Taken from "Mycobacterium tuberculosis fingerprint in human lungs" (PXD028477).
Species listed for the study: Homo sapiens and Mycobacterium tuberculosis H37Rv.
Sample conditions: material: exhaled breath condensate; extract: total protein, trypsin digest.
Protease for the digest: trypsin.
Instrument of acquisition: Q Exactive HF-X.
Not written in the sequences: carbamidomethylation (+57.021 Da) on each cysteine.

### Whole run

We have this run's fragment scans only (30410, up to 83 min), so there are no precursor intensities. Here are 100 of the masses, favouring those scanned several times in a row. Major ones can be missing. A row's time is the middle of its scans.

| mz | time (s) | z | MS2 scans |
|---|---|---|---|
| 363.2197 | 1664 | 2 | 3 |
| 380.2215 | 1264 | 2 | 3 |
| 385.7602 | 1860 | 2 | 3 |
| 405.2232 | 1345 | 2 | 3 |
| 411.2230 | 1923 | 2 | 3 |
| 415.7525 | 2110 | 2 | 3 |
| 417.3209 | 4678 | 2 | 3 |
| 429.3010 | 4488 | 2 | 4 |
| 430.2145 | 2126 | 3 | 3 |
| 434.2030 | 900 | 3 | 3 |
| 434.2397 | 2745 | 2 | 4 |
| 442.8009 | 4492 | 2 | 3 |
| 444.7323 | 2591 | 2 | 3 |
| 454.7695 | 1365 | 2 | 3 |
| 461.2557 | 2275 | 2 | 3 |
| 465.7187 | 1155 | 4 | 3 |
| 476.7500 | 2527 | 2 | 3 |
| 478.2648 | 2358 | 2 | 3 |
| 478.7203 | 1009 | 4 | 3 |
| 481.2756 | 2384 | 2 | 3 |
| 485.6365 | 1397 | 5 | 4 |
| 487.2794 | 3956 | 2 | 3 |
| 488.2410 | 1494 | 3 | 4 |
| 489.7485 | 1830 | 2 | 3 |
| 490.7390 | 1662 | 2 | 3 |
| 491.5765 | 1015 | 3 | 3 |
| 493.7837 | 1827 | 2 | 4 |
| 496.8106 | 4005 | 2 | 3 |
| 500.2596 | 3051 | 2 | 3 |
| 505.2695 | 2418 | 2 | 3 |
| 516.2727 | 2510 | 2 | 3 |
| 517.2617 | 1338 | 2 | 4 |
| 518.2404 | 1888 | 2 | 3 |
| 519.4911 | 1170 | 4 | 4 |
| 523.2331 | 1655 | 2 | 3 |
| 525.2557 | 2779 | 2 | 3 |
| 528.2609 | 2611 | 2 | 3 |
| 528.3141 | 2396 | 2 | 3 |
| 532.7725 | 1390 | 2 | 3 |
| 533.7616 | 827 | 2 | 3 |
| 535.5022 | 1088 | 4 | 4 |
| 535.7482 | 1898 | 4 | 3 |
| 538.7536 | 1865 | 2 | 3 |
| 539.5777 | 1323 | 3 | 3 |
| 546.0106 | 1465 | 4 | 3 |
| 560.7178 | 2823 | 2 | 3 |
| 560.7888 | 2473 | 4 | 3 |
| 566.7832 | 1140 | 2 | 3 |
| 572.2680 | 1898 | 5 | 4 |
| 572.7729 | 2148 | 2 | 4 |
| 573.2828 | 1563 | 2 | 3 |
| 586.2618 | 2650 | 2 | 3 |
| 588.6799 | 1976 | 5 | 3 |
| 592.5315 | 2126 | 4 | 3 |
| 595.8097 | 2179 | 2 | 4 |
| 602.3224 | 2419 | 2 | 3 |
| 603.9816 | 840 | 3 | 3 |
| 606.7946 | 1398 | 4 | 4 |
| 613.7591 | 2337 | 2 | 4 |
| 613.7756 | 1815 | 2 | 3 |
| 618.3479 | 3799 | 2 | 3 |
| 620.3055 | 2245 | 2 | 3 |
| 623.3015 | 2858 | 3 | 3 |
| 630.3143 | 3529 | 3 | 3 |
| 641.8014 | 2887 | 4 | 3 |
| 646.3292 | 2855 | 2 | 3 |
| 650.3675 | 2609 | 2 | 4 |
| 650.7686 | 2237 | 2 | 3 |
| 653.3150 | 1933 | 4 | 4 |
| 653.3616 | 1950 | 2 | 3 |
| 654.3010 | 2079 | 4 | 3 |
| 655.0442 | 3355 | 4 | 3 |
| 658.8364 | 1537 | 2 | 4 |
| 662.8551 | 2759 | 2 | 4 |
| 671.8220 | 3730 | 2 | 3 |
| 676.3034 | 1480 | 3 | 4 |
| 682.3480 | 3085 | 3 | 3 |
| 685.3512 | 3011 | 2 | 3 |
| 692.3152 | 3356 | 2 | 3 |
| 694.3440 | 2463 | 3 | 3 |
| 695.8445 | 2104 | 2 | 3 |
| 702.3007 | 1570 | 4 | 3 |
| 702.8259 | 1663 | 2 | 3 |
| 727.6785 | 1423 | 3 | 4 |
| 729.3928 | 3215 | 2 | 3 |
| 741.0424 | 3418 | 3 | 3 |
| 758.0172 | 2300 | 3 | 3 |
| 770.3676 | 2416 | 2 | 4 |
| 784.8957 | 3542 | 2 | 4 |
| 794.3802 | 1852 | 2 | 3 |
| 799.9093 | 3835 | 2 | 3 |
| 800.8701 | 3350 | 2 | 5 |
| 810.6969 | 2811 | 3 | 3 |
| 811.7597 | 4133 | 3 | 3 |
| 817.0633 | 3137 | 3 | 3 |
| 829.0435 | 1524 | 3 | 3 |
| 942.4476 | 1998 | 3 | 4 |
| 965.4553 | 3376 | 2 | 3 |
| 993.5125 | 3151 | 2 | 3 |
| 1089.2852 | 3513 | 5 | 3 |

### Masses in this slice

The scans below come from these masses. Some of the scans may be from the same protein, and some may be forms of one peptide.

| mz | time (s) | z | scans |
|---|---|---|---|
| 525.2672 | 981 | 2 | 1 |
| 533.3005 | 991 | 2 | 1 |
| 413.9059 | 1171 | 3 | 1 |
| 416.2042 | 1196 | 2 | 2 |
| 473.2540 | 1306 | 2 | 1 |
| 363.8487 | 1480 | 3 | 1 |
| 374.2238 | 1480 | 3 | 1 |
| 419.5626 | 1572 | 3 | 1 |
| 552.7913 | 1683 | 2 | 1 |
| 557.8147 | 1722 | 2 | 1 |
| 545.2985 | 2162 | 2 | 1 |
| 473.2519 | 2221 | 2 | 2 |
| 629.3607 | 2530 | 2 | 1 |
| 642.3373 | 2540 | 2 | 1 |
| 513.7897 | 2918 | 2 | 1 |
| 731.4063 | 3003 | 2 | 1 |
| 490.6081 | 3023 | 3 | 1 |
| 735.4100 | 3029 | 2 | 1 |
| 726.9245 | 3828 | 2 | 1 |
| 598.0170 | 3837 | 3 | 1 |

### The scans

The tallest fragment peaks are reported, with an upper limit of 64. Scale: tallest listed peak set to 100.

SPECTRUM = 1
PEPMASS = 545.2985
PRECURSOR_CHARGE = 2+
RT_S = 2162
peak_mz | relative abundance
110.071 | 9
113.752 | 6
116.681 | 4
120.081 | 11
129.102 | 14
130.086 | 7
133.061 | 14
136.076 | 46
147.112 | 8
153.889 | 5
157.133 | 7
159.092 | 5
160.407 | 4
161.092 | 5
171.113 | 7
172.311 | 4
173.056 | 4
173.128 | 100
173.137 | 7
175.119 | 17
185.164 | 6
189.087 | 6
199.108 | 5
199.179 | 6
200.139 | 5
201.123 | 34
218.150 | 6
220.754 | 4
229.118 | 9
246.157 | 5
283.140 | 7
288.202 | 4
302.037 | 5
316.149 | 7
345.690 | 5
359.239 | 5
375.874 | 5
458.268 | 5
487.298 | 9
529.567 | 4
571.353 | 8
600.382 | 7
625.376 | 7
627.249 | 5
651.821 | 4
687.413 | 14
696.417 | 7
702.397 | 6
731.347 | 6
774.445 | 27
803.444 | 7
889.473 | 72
Likeliest peptide: SLDSSLQLAR - 99%
Peak assignments: {"a2+": 173.128, "y1+": 175.119, "b2+": 201.123, "internal LD": 229.118, "y2+": 246.157, "b3+": 316.149, "y3+": 359.239, "y4+": 487.298, "y5+": 600.382, "y6+": 687.413, "y7+": 774.445, "y8+": 889.473}

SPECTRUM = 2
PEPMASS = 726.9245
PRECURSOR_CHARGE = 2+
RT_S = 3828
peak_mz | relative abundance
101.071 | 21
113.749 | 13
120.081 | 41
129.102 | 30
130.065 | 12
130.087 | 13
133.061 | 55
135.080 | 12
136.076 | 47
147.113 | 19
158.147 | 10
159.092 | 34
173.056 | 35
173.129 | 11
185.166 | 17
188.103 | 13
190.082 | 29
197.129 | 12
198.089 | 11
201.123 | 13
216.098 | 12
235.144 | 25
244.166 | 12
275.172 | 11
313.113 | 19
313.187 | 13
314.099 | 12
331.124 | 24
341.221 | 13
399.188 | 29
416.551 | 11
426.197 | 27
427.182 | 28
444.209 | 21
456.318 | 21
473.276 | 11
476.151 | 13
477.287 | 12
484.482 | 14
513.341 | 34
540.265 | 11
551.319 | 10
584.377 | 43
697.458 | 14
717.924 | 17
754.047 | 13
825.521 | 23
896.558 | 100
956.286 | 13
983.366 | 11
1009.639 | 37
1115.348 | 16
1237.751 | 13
Likeliest peptide: QSDLIAQIAGPLVK - 99%
Peak assignments: {"a1+": 101.071, "y1-H2O+": 129.102, "y1-NH3+": 130.087, "y1+": 147.113, "a2+": 188.103, "b2-H2O+": 198.089, "b2+": 216.098, "b3-H2O+": 313.113, "internal IAQ": 313.187, "b3-NH3+": 314.099, "b3+": 331.124, "b4-H2O+": 426.197, "b4-NH3+": 427.182, "b4+": 444.209, "y4+": 456.318, "y5+": 513.341, "b5-NH3+": 540.265, "y6+": 584.377, "y7+": 697.458, "prec-H2O++": 717.924, "y8+": 825.521, "y9+": 896.558, "y10+": 1009.639, "y12+": 1237.751}

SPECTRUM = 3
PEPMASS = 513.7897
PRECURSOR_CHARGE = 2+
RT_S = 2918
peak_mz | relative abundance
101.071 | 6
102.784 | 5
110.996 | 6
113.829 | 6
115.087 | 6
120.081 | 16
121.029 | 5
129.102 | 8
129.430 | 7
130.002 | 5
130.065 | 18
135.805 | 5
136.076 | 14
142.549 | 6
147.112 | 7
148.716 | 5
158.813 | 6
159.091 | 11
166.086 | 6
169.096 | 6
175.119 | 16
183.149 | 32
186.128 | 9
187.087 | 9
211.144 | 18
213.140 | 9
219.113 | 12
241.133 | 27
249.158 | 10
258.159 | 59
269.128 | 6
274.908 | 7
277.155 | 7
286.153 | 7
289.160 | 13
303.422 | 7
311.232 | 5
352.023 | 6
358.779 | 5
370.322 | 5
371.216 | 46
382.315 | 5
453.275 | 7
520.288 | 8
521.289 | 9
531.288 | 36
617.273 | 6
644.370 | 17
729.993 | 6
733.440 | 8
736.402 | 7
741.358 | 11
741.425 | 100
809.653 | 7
Likeliest peptide: WVPLLENR - 99%
Peak assignments: {"immonium W": 159.091, "y1+": 175.119, "internal PL-CO": 183.149, "internal PL": 211.144, "a2+": 258.159, "b2+": 286.153, "y2+": 289.160, "y6++": 371.216, "y4+": 531.288, "y5+": 644.370, "y6+": 741.425}

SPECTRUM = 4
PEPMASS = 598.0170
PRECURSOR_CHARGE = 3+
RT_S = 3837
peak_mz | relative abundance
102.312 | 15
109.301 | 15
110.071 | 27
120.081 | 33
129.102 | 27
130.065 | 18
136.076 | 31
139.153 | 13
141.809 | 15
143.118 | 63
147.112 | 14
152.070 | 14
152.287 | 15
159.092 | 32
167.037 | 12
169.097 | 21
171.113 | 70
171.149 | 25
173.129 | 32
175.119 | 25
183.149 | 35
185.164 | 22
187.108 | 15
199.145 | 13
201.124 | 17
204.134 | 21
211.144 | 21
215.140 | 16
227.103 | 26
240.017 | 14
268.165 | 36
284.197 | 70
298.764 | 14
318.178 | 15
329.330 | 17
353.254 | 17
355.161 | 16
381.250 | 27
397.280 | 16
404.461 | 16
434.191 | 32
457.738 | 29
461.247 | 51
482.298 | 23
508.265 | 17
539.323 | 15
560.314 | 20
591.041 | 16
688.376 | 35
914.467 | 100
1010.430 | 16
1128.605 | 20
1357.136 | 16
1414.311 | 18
Likeliest peptide: AVLLPLGLTPEQVSQAR - 99%
Peak assignments: {"a2+": 143.118, "b2+": 171.113, "y1+": 175.119, "internal PLG": 268.165, "b3+": 284.197, "internal PEQ": 355.161, "internal LPLG": 381.250, "b4+": 397.280, "y8++": 457.738, "y4+": 461.247, "internal PLGLT": 482.298, "y9++": 508.265, "y5+": 560.314, "y6+": 688.376, "y8+": 914.467, "y10+": 1128.605}

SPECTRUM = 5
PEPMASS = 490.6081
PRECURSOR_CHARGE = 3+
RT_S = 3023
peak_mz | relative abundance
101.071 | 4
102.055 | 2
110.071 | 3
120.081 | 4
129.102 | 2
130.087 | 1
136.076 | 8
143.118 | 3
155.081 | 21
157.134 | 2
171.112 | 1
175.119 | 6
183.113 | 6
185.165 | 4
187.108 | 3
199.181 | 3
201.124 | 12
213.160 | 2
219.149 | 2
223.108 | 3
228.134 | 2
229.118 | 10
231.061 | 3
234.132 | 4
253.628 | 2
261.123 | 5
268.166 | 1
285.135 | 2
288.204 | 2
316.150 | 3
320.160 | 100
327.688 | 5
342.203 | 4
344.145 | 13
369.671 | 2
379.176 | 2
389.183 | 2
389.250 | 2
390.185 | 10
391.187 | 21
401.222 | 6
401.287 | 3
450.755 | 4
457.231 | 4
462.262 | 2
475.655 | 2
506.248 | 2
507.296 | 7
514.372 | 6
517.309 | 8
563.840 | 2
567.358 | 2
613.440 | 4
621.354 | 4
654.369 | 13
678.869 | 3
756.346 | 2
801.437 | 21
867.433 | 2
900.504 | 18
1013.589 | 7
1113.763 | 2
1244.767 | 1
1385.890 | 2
Likeliest peptide: IDDIIVFHQLTR - 99%
Peak assignments: {"immonium Q": 101.071, "immonium H": 110.071, "immonium F": 120.081, "y1+": 175.119, "a2+": 201.124, "b2+": 229.118, "a3+": 316.150, "y5++": 327.688, "internal DII": 342.203, "b3+": 344.145, "y3+": 389.250, "y6++": 401.222, "y7++": 450.755, "b4+": 457.231, "y8++": 507.296, "y4+": 517.309, "y9++": 563.840, "y10++": 621.354, "y5+": 654.369, "y11++": 678.869, "y6+": 801.437, "y7+": 900.504, "y8+": 1013.589}
Another precursor seems to contribute: RHPDYSVVLLLR/3 at m/z 489.95, with y2+ 288.204, y3+ 401.287, b4+ 506.248, y4+ 514.372, y5+ 613.440, b6+ 756.346

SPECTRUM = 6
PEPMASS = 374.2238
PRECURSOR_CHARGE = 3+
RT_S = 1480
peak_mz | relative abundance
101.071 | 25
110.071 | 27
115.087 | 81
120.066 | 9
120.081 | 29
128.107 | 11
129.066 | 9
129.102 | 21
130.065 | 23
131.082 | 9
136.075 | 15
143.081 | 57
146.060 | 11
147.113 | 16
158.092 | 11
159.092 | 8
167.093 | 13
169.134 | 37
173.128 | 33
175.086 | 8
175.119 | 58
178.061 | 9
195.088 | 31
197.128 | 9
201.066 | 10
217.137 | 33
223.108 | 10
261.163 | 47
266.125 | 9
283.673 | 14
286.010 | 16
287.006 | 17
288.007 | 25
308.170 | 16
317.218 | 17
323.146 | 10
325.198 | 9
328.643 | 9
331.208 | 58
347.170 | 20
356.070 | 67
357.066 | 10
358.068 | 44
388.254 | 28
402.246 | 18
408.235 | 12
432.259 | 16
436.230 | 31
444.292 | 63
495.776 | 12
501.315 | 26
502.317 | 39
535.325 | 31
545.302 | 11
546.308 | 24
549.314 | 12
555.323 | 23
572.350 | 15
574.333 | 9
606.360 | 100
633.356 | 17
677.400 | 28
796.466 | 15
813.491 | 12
Likeliest peptide: LGHQIQLGVR - 99%
Peak assignments: {"immonium Q": 101.071, "immonium H": 110.071, "y1-NH3+": 158.092, "y1+": 175.119, "b3+": 308.170, "internal GHQ": 323.146, "y3+": 331.208, "a4+": 408.235, "b4+": 436.230, "y4+": 444.292, "y9-NH3++": 495.776, "b5+": 549.314, "y5-NH3+": 555.323, "y5+": 572.350, "y7-NH3+": 796.466, "y7+": 813.491}

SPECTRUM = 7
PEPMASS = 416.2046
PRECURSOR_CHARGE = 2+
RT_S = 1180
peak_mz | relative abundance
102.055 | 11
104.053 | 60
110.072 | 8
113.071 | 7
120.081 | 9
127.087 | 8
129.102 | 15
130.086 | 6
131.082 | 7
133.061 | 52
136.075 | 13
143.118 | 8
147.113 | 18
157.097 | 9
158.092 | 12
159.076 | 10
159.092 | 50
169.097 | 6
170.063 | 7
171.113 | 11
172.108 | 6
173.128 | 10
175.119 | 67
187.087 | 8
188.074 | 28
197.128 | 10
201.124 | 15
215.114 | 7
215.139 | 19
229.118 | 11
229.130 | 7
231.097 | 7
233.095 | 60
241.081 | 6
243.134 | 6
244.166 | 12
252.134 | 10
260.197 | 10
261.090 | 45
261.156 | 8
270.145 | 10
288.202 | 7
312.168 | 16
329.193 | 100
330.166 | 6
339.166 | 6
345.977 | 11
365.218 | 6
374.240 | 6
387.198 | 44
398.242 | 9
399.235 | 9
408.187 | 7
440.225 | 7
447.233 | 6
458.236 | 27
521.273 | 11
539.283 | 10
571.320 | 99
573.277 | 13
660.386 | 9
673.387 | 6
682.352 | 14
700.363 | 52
Likeliest peptide: MEIEPGR - 99%
Peak assignments: {"immonium E": 102.055, "immonium M": 104.053, "y1-NH3+": 158.092, "y1+": 175.119, "y2-NH3+": 215.114, "internal EI-CO": 215.139, "a2+": 233.095, "internal EI": 243.134, "b2+": 261.090, "y3-NH3+": 312.168, "y3+": 329.193, "y4-H2O+": 440.225, "y4+": 458.236, "y5+": 571.320, "y6-H2O+": 682.352, "y6+": 700.363}

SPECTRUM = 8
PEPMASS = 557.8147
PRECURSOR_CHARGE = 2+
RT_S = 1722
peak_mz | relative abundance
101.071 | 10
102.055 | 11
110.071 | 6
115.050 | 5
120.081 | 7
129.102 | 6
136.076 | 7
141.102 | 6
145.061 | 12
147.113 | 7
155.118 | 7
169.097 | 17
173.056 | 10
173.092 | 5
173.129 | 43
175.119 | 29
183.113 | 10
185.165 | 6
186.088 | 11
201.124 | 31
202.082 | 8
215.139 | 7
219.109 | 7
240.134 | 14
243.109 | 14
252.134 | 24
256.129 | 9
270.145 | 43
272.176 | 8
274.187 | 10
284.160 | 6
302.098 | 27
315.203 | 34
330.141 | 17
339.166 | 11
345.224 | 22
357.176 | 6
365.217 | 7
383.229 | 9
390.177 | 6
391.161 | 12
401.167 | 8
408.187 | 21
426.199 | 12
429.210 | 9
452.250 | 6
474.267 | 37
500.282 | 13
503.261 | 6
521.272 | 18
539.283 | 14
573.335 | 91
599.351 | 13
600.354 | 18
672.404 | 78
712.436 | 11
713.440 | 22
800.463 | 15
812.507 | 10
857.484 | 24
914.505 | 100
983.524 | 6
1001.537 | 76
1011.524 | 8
Likeliest peptide: LSGGQVVEAVR - 99%
Peak assignments: {"immonium Q": 101.071, "immonium E": 102.055, "internal GG": 115.050, "internal SG": 145.061, "a2+": 173.129, "y1+": 175.119, "b2-H2O+": 183.113, "internal GQ": 186.088, "b2+": 201.124, "internal SGG": 202.082, "b3-H2O+": 240.134, "internal GGQ": 243.109, "y2+": 274.187, "internal SGGQ": 330.141, "y3+": 345.224, "b5-NH3+": 426.199, "y4+": 474.267, "y5+": 573.335, "y6+": 672.404, "y7+": 800.463, "y8+": 857.484, "y9+": 914.505, "y10-H2O+": 983.524, "y10+": 1001.537}

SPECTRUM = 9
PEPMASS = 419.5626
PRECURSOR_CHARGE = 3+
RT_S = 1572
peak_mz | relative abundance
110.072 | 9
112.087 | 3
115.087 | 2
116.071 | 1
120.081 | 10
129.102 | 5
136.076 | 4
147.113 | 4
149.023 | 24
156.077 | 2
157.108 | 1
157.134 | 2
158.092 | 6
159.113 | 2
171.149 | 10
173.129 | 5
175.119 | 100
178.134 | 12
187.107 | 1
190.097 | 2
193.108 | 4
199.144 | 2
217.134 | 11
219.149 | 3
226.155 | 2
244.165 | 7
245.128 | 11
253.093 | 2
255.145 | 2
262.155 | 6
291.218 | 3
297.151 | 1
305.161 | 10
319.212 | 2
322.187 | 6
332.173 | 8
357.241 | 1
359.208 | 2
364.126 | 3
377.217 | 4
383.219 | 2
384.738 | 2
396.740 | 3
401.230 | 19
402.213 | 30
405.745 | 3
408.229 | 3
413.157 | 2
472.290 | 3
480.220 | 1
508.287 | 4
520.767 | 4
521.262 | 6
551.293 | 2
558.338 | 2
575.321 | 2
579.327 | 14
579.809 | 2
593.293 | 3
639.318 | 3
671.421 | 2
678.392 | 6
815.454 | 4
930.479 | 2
Likeliest peptide: VVQDHVASVFR - 99%
Peak assignments: {"immonium H": 110.072, "immonium R-NH3": 112.087, "immonium F": 120.081, "y1-H2O+": 157.108, "y1-NH3+": 158.092, "internal SV-CO": 159.113, "a2+": 171.149, "y1+": 175.119, "internal SV": 187.107, "b2+": 199.144, "internal DH": 253.093, "y2-NH3+": 305.161, "y2+": 322.187, "y7++": 408.229, "internal VQDH": 480.220, "y4+": 508.287, "y9-H2O++": 520.767, "y9-NH3++": 521.262, "y5+": 579.327, "y6+": 678.392, "y7+": 815.454, "y8+": 930.479}

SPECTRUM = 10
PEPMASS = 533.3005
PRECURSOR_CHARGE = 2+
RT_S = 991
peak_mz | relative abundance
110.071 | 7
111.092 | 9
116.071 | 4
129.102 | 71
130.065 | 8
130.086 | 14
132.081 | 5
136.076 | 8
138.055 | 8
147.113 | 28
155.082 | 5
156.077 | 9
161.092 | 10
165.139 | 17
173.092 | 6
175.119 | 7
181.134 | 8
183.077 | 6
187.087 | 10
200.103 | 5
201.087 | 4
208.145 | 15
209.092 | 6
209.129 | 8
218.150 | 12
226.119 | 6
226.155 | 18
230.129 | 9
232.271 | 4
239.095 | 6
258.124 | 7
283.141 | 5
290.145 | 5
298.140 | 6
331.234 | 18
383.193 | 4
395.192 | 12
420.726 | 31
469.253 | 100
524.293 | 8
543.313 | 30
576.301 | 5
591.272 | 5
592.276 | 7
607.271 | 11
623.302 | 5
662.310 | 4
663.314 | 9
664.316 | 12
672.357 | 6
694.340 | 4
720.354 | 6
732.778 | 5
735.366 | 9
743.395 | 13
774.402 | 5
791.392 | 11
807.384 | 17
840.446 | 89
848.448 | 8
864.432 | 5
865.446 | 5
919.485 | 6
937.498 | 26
Likeliest peptide: KPPAEPDLAK - 99%
Peak assignments: {"y1-H2O+": 129.102, "y1-NH3+": 130.086, "y1+": 147.113, "internal AE-CO": 173.092, "internal AE-H2O": 183.077, "internal AE": 201.087, "b2-H2O+": 208.145, "b2-NH3+": 209.129, "y2+": 218.150, "b2+": 226.155, "internal PAE": 298.140, "y3+": 331.234, "internal PPAE": 395.192, "y8++": 420.726, "y9++": 469.253, "prec-H2O++": 524.293, "y5+": 543.313, "internal PPAEPD": 607.271, "internal PAEPDL": 623.302, "y6+": 672.357, "b7+": 735.366, "y7+": 743.395, "y8+": 840.446, "b8+": 848.448, "b9+": 919.485, "y9+": 937.498}

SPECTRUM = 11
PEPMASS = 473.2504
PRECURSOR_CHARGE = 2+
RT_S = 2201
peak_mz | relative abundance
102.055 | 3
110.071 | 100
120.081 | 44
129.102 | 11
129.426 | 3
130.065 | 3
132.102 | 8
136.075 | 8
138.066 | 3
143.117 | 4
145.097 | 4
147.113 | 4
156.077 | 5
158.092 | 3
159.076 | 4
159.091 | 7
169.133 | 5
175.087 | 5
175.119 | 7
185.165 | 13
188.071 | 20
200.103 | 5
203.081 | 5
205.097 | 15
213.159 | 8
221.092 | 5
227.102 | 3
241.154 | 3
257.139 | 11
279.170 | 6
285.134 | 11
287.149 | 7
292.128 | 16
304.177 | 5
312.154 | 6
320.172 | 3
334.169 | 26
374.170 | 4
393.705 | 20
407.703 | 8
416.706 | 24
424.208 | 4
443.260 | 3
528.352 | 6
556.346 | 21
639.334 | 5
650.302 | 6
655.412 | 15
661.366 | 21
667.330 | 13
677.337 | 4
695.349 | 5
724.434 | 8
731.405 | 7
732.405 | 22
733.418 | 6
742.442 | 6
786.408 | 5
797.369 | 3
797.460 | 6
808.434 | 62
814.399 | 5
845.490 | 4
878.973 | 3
Likeliest peptide: HFRPEFL - 75%
Peak assignments: {"immonium E": 102.055, "immonium H": 110.071, "immonium F": 120.081, "y1+": 132.102, "internal PE": 227.102, "a2+": 257.139, "y2+": 279.170, "b2+": 285.134, "internal FR": 304.177, "b5++": 334.169, "internal PEF": 374.170, "b6++": 407.703, "b3-NH3+": 424.208, "a5+": 639.334, "b5-NH3+": 650.302, "y5+": 661.366, "b5+": 667.330, "a6+": 786.408, "b6-NH3+": 797.369, "y6+": 808.434, "b6+": 814.399}

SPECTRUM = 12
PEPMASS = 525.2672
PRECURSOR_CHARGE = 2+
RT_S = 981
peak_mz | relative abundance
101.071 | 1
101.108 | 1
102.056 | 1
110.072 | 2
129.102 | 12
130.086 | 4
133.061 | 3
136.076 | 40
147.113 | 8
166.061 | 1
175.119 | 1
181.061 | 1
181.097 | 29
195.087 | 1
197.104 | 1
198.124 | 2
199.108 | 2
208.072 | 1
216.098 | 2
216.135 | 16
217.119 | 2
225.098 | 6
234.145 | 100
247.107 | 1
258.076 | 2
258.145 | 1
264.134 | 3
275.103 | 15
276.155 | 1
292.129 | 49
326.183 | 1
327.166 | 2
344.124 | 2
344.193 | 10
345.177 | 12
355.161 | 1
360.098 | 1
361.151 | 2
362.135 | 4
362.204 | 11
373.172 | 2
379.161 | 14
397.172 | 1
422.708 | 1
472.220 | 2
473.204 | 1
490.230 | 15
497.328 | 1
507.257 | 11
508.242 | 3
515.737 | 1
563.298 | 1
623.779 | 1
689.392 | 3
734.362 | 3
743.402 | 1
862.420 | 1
Likeliest peptide: no confident match

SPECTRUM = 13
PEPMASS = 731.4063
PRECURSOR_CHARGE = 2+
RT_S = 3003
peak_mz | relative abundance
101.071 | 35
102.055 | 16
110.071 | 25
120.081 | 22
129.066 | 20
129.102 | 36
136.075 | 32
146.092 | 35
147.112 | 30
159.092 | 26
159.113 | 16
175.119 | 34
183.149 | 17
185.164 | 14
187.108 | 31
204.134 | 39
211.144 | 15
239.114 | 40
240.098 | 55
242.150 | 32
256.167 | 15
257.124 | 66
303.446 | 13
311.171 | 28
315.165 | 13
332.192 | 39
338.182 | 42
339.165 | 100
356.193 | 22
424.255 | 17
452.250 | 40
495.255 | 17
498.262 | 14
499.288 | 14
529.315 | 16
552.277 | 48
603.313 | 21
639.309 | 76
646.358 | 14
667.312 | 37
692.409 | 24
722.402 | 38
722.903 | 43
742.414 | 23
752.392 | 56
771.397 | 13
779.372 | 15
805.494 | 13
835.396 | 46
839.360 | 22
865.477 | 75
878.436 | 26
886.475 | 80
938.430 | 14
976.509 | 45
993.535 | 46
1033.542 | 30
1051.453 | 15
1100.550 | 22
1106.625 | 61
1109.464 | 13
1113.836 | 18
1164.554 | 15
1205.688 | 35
Likeliest peptide: QQVIQLLSGYQGK - 99%
Peak assignments: {"a1+": 101.071, "y1-H2O+": 129.102, "immonium Y": 136.075, "y1+": 147.112, "y2-NH3+": 187.108, "y2+": 204.134, "b2-H2O+": 239.114, "b2-NH3+": 240.098, "internal IQ": 242.150, "b2+": 257.124, "y3-NH3+": 315.165, "y3+": 332.192, "b3-H2O+": 338.182, "b3-NH3+": 339.165, "b3+": 356.193, "b4-NH3+": 452.250, "y4+": 495.255, "y5+": 552.277, "y6+": 639.309, "b6-H2O+": 692.409, "prec-H2O++": 722.402, "prec-H2O++ M+1": 722.903, "y7+": 752.392, "b7-H2O+": 805.494, "y8+": 865.477, "y9-NH3+": 976.509, "y9+": 993.535, "y10+": 1106.625, "y11+": 1205.688}

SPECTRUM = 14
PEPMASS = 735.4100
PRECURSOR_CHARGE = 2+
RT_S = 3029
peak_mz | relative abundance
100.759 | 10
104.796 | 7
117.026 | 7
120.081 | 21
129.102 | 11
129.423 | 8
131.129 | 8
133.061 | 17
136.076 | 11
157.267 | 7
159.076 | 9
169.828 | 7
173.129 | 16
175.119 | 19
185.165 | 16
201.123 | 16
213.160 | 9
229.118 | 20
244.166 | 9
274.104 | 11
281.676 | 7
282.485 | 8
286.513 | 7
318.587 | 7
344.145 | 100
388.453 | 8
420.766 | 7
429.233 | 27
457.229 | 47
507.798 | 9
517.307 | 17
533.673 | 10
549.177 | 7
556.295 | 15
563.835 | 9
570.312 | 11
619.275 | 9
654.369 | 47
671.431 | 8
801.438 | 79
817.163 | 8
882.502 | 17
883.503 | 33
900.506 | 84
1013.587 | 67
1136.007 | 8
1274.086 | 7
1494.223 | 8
Same neutral mass as scan 5, in a different charge state and at about the same time. The peaks in common include scan 5's b4+, y1+, y4+, y5+, y6+, y7+, y8+ and y9++.
Likeliest peptide: IDDIIVFHQLTR - 99%
Peak assignments: {"immonium F": 120.081, "y1+": 175.119, "internal IV-CO": 185.165, "a2+": 201.123, "internal IV": 213.160, "b2+": 229.118, "b3+": 344.145, "a4+": 429.233, "b4+": 457.229, "y4+": 517.307, "y9++": 563.835, "b5+": 570.312, "y5+": 654.369, "y6+": 801.438, "y7-H2O+": 882.502, "y7+": 900.506, "y8+": 1013.587}

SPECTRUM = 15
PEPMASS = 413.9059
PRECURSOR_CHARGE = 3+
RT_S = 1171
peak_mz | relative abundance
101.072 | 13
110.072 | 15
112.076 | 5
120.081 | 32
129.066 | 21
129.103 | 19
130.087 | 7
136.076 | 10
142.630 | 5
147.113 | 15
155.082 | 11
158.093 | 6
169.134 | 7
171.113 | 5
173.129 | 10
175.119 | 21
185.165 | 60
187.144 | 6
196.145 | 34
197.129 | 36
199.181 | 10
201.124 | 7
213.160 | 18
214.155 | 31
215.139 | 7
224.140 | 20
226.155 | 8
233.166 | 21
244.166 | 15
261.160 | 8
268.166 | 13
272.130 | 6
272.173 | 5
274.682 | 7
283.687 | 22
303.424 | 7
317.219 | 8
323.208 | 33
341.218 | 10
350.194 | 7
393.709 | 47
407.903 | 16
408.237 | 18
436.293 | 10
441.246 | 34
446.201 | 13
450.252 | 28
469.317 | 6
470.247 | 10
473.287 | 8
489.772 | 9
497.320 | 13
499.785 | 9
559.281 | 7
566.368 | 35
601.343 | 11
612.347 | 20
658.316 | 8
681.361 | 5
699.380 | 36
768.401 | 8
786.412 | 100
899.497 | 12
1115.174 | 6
Likeliest peptide: QIVISSDRPPK - 99%
Peak assignments: {"a1+": 101.072, "y1-H2O+": 129.103, "y1-NH3+": 130.087, "y1+": 147.113, "y3++": 171.113, "internal IS-CO": 173.129, "internal IV-CO": 185.165, "internal IS": 201.124, "internal IV": 213.160, "a2+": 214.155, "b2-H2O+": 224.140, "y2-H2O+": 226.155, "y2+": 244.166, "b3-H2O+": 323.208, "b3+": 341.218, "y6++": 350.194, "y7++": 393.709, "prec-H2O+++": 407.903, "prec-H2O+++ M+1": 408.237, "b4-H2O+": 436.293, "b8-H2O++": 441.246, "internal SSDR": 446.201, "b8++": 450.252, "b9-H2O++": 489.772, "y4+": 497.320, "y9++": 499.785, "y5+": 612.347, "y6+": 699.380, "y7-H2O+": 768.401, "y7+": 786.412, "b8+": 899.497}

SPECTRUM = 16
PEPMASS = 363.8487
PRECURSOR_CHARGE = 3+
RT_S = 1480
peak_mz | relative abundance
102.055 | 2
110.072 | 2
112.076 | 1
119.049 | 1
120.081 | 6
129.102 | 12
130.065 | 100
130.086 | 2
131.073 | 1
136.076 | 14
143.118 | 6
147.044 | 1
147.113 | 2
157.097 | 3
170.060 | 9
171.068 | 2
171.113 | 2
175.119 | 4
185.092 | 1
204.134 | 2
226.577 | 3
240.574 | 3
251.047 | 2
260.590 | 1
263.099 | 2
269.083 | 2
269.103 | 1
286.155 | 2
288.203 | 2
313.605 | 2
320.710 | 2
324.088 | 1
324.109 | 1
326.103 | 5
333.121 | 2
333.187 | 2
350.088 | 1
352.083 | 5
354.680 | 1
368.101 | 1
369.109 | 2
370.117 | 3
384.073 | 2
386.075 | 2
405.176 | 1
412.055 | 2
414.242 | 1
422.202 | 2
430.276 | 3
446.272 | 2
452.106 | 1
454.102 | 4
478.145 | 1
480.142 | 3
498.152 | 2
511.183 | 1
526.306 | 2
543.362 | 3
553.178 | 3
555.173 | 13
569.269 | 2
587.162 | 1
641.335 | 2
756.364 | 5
Likeliest peptide: YGLDDTHLR - 90%
Peak assignments: {"immonium H": 110.072, "immonium Y": 136.076, "y1+": 175.119, "y2+": 288.203, "y4+": 526.306, "y5+": 641.335, "y6+": 756.364}

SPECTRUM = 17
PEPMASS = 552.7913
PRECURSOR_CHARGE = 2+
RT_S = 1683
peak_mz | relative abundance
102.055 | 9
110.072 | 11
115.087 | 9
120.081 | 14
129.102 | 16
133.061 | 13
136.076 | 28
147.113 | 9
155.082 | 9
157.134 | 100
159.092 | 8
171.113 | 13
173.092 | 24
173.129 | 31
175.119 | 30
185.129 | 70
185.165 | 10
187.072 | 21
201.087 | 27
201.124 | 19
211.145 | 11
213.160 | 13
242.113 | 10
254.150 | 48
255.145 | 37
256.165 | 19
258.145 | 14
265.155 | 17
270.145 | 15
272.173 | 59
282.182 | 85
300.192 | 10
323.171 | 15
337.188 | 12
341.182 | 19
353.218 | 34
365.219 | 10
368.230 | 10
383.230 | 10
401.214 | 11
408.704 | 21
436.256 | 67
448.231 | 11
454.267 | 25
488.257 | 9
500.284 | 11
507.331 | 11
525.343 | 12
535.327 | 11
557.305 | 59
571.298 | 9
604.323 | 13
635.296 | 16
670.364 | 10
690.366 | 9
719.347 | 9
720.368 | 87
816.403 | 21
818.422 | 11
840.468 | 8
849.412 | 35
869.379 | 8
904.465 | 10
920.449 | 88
Likeliest peptide: ALAEYGVEPR - 90%
Peak assignments: {"immonium E": 102.055, "immonium Y": 136.076, "a2+": 157.134, "internal AE-CO": 173.092, "y1+": 175.119, "b2+": 185.129, "internal AE": 201.087, "y2-NH3+": 255.145, "b3+": 256.165, "y2+": 272.173, "y3+": 401.214, "y4+": 500.284, "y5+": 557.305, "y6+": 720.368, "y7+": 849.412, "y8+": 920.449}

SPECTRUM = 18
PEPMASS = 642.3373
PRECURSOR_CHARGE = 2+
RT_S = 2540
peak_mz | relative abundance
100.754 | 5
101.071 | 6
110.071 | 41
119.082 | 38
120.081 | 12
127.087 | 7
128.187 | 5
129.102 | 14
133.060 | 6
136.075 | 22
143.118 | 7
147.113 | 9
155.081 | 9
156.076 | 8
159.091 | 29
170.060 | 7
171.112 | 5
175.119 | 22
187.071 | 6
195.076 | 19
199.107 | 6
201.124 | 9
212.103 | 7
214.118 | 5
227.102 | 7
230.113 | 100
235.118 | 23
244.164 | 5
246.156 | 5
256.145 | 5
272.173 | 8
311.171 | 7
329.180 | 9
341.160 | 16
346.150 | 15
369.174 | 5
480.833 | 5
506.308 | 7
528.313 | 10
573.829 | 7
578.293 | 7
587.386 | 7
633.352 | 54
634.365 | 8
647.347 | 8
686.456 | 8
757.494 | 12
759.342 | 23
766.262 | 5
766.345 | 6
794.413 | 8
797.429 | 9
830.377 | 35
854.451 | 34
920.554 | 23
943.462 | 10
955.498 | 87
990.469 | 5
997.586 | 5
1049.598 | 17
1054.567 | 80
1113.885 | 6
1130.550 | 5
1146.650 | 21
Likeliest peptide: TQVTGYQFLAR - 90%
Peak assignments: {"immonium Q": 101.071, "immonium F": 120.081, "immonium Y": 136.075, "y1+": 175.119, "b2-H2O+": 212.103, "b2+": 230.113, "y2+": 246.156, "b3-H2O+": 311.171, "b3+": 329.180, "y4+": 506.308, "y5+": 634.365, "y6+": 797.429, "y7+": 854.451, "y8+": 955.498, "y9+": 1054.567}
Another precursor seems to contribute: HPEYAVSVLLR/2 at m/z 642.36, with b2+ 235.118, y5+ 587.386, y6+ 686.456, y7+ 757.494, y8+ 920.554, y9+ 1049.598, y10+ 1146.650

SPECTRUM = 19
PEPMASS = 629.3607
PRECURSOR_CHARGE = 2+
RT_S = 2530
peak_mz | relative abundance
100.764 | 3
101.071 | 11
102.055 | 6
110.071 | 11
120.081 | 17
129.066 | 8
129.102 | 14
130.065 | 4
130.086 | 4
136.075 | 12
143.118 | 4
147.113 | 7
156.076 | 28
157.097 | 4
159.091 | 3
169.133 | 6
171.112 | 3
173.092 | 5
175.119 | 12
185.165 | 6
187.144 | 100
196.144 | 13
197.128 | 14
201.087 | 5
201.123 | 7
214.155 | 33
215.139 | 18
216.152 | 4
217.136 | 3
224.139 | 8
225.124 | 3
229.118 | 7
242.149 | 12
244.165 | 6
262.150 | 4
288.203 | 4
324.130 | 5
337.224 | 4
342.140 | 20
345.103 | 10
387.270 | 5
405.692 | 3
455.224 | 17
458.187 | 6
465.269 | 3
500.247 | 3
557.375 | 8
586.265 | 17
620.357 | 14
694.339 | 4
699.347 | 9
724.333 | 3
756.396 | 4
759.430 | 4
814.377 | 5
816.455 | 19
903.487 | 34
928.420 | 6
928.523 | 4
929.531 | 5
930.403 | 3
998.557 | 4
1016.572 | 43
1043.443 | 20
Likeliest peptide: QILSGSDAVVLR - 99%
Peak assignments: {"a1+": 101.071, "y1+": 175.119, "a2+": 214.155, "b2-H2O+": 224.139, "b2-NH3+": 225.124, "b2+": 242.149, "y2+": 288.203, "b3-H2O+": 337.224, "y3+": 387.270, "y5+": 557.375, "prec-H2O++": 620.357, "y7+": 759.430, "y8+": 816.455, "y9+": 903.487, "y10-H2O+": 998.557, "y10+": 1016.572}

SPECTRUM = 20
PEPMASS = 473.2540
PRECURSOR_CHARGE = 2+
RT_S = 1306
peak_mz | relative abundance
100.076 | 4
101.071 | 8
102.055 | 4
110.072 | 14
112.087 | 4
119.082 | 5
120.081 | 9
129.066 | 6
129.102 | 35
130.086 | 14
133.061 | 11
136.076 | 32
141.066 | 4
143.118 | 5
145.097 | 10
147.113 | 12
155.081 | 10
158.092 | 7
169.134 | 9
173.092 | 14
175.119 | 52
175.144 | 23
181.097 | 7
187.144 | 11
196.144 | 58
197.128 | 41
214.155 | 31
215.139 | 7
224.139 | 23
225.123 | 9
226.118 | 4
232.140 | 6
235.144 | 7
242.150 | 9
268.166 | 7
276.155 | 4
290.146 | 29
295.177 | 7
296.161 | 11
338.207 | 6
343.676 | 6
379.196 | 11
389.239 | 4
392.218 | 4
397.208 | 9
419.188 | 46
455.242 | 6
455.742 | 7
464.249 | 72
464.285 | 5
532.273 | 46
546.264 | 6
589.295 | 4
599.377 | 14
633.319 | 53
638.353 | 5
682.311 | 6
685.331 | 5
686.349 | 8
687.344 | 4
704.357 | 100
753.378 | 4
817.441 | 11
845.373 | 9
Likeliest peptide: QLATLEDR - 99%
Peak assignments: {"a1+": 101.071, "immonium E": 102.055, "immonium R-NH3": 112.087, "internal AT-CO": 145.097, "internal AT-H2O": 155.081, "y1-NH3+": 158.092, "internal AT": 173.092, "y1+": 175.119, "internal TL-CO": 187.144, "internal TL-H2O": 197.128, "a2+": 214.155, "internal TL": 215.139, "b2-H2O+": 224.139, "b2-NH3+": 225.123, "b2+": 242.150, "y2+": 290.146, "b3-H2O+": 295.177, "b3-NH3+": 296.161, "y6-H2O++": 343.676, "b4-NH3+": 397.208, "y3+": 419.188, "prec-H2O++": 464.249, "y4+": 532.273, "y5+": 633.319, "b6-H2O+": 638.353, "y6-H2O+": 686.349, "y6+": 704.357, "b7-H2O+": 753.378, "y7+": 817.441}

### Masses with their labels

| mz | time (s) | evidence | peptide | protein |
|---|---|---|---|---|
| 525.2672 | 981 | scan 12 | no label | - |
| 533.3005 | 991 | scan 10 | KPPAEPDLAK | clpC1 |
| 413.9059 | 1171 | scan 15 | QIVISSDRPPK | dnaA |
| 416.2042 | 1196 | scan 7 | MEIEPGR | eccB5 |
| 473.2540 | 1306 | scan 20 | QLATLEDR | dnaA |
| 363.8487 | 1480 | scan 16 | YGLDDTHLR | Possible lipid carrier protein or keto acyl-CoA thiolase (I6XWJ8) |
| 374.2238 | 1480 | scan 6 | LGHQIQLGVR | dnaA |
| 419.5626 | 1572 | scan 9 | VVQDHVASVFR | SnoaL-like domain-containing protein (O33273) |
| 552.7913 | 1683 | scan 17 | ALAEYGVEPR | Rv1828 |
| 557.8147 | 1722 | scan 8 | LSGGQVVEAVR | Rv2560 (or a close relative) |
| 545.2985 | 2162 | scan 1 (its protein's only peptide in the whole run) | SLDSSLQLAR | mtrB (rests on one peptide) |
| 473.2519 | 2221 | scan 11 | HFRPEFL (uncertain) | clpC1 (or a close relative), if the peptide is right |
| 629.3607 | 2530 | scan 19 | QILSGSDAVVLR | eccB5 |
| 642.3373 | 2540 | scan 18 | TQVTGYQFLAR | eccB5 |
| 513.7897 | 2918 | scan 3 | WVPLLENR | ppgK |
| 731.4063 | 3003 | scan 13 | QQVIQLLSGYQGK | clpC1 |
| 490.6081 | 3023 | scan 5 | IDDIIVFHQLTR | clpC1 |
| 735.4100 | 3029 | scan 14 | IDDIIVFHQLTR | clpC1 |
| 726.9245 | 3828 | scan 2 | QSDLIAQIAGPLVK | Rv1828 |
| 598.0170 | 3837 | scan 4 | AVLLPLGLTPEQVSQAR | eccB5 |

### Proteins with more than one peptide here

- Scans 2 and 17: 2 peptides of Uncharacterized HTH-type transcriptional regulator Rv1828 (Rv1828, P9WME7). These scans cover residues 174-183 and 195-208 of its 247 residues.
- Scans 4, 7, 18 and 19: 4 peptides of ESX-5 secretion system ATPase EccB5 (eccB5, P9WNQ9). These scans cover residues 21-31, 44-50, 193-204 and 226-242 of its 506 residues.
- Scans 5, 10, 13 and 14: 3 peptides of ATP-dependent Clp protease ATP-binding subunit ClpC1 (clpC1, P9WPC9). These scans cover residues 136-148, 713-724 and 825-834 of its 848 residues. Scan 11 may belong here too.
- Scans 6, 15 and 20: 3 peptides of Chromosomal replication initiator protein DnaA (dnaA, P9WNW3). These scans cover residues 90-99 and 299-317 of its 507 residues.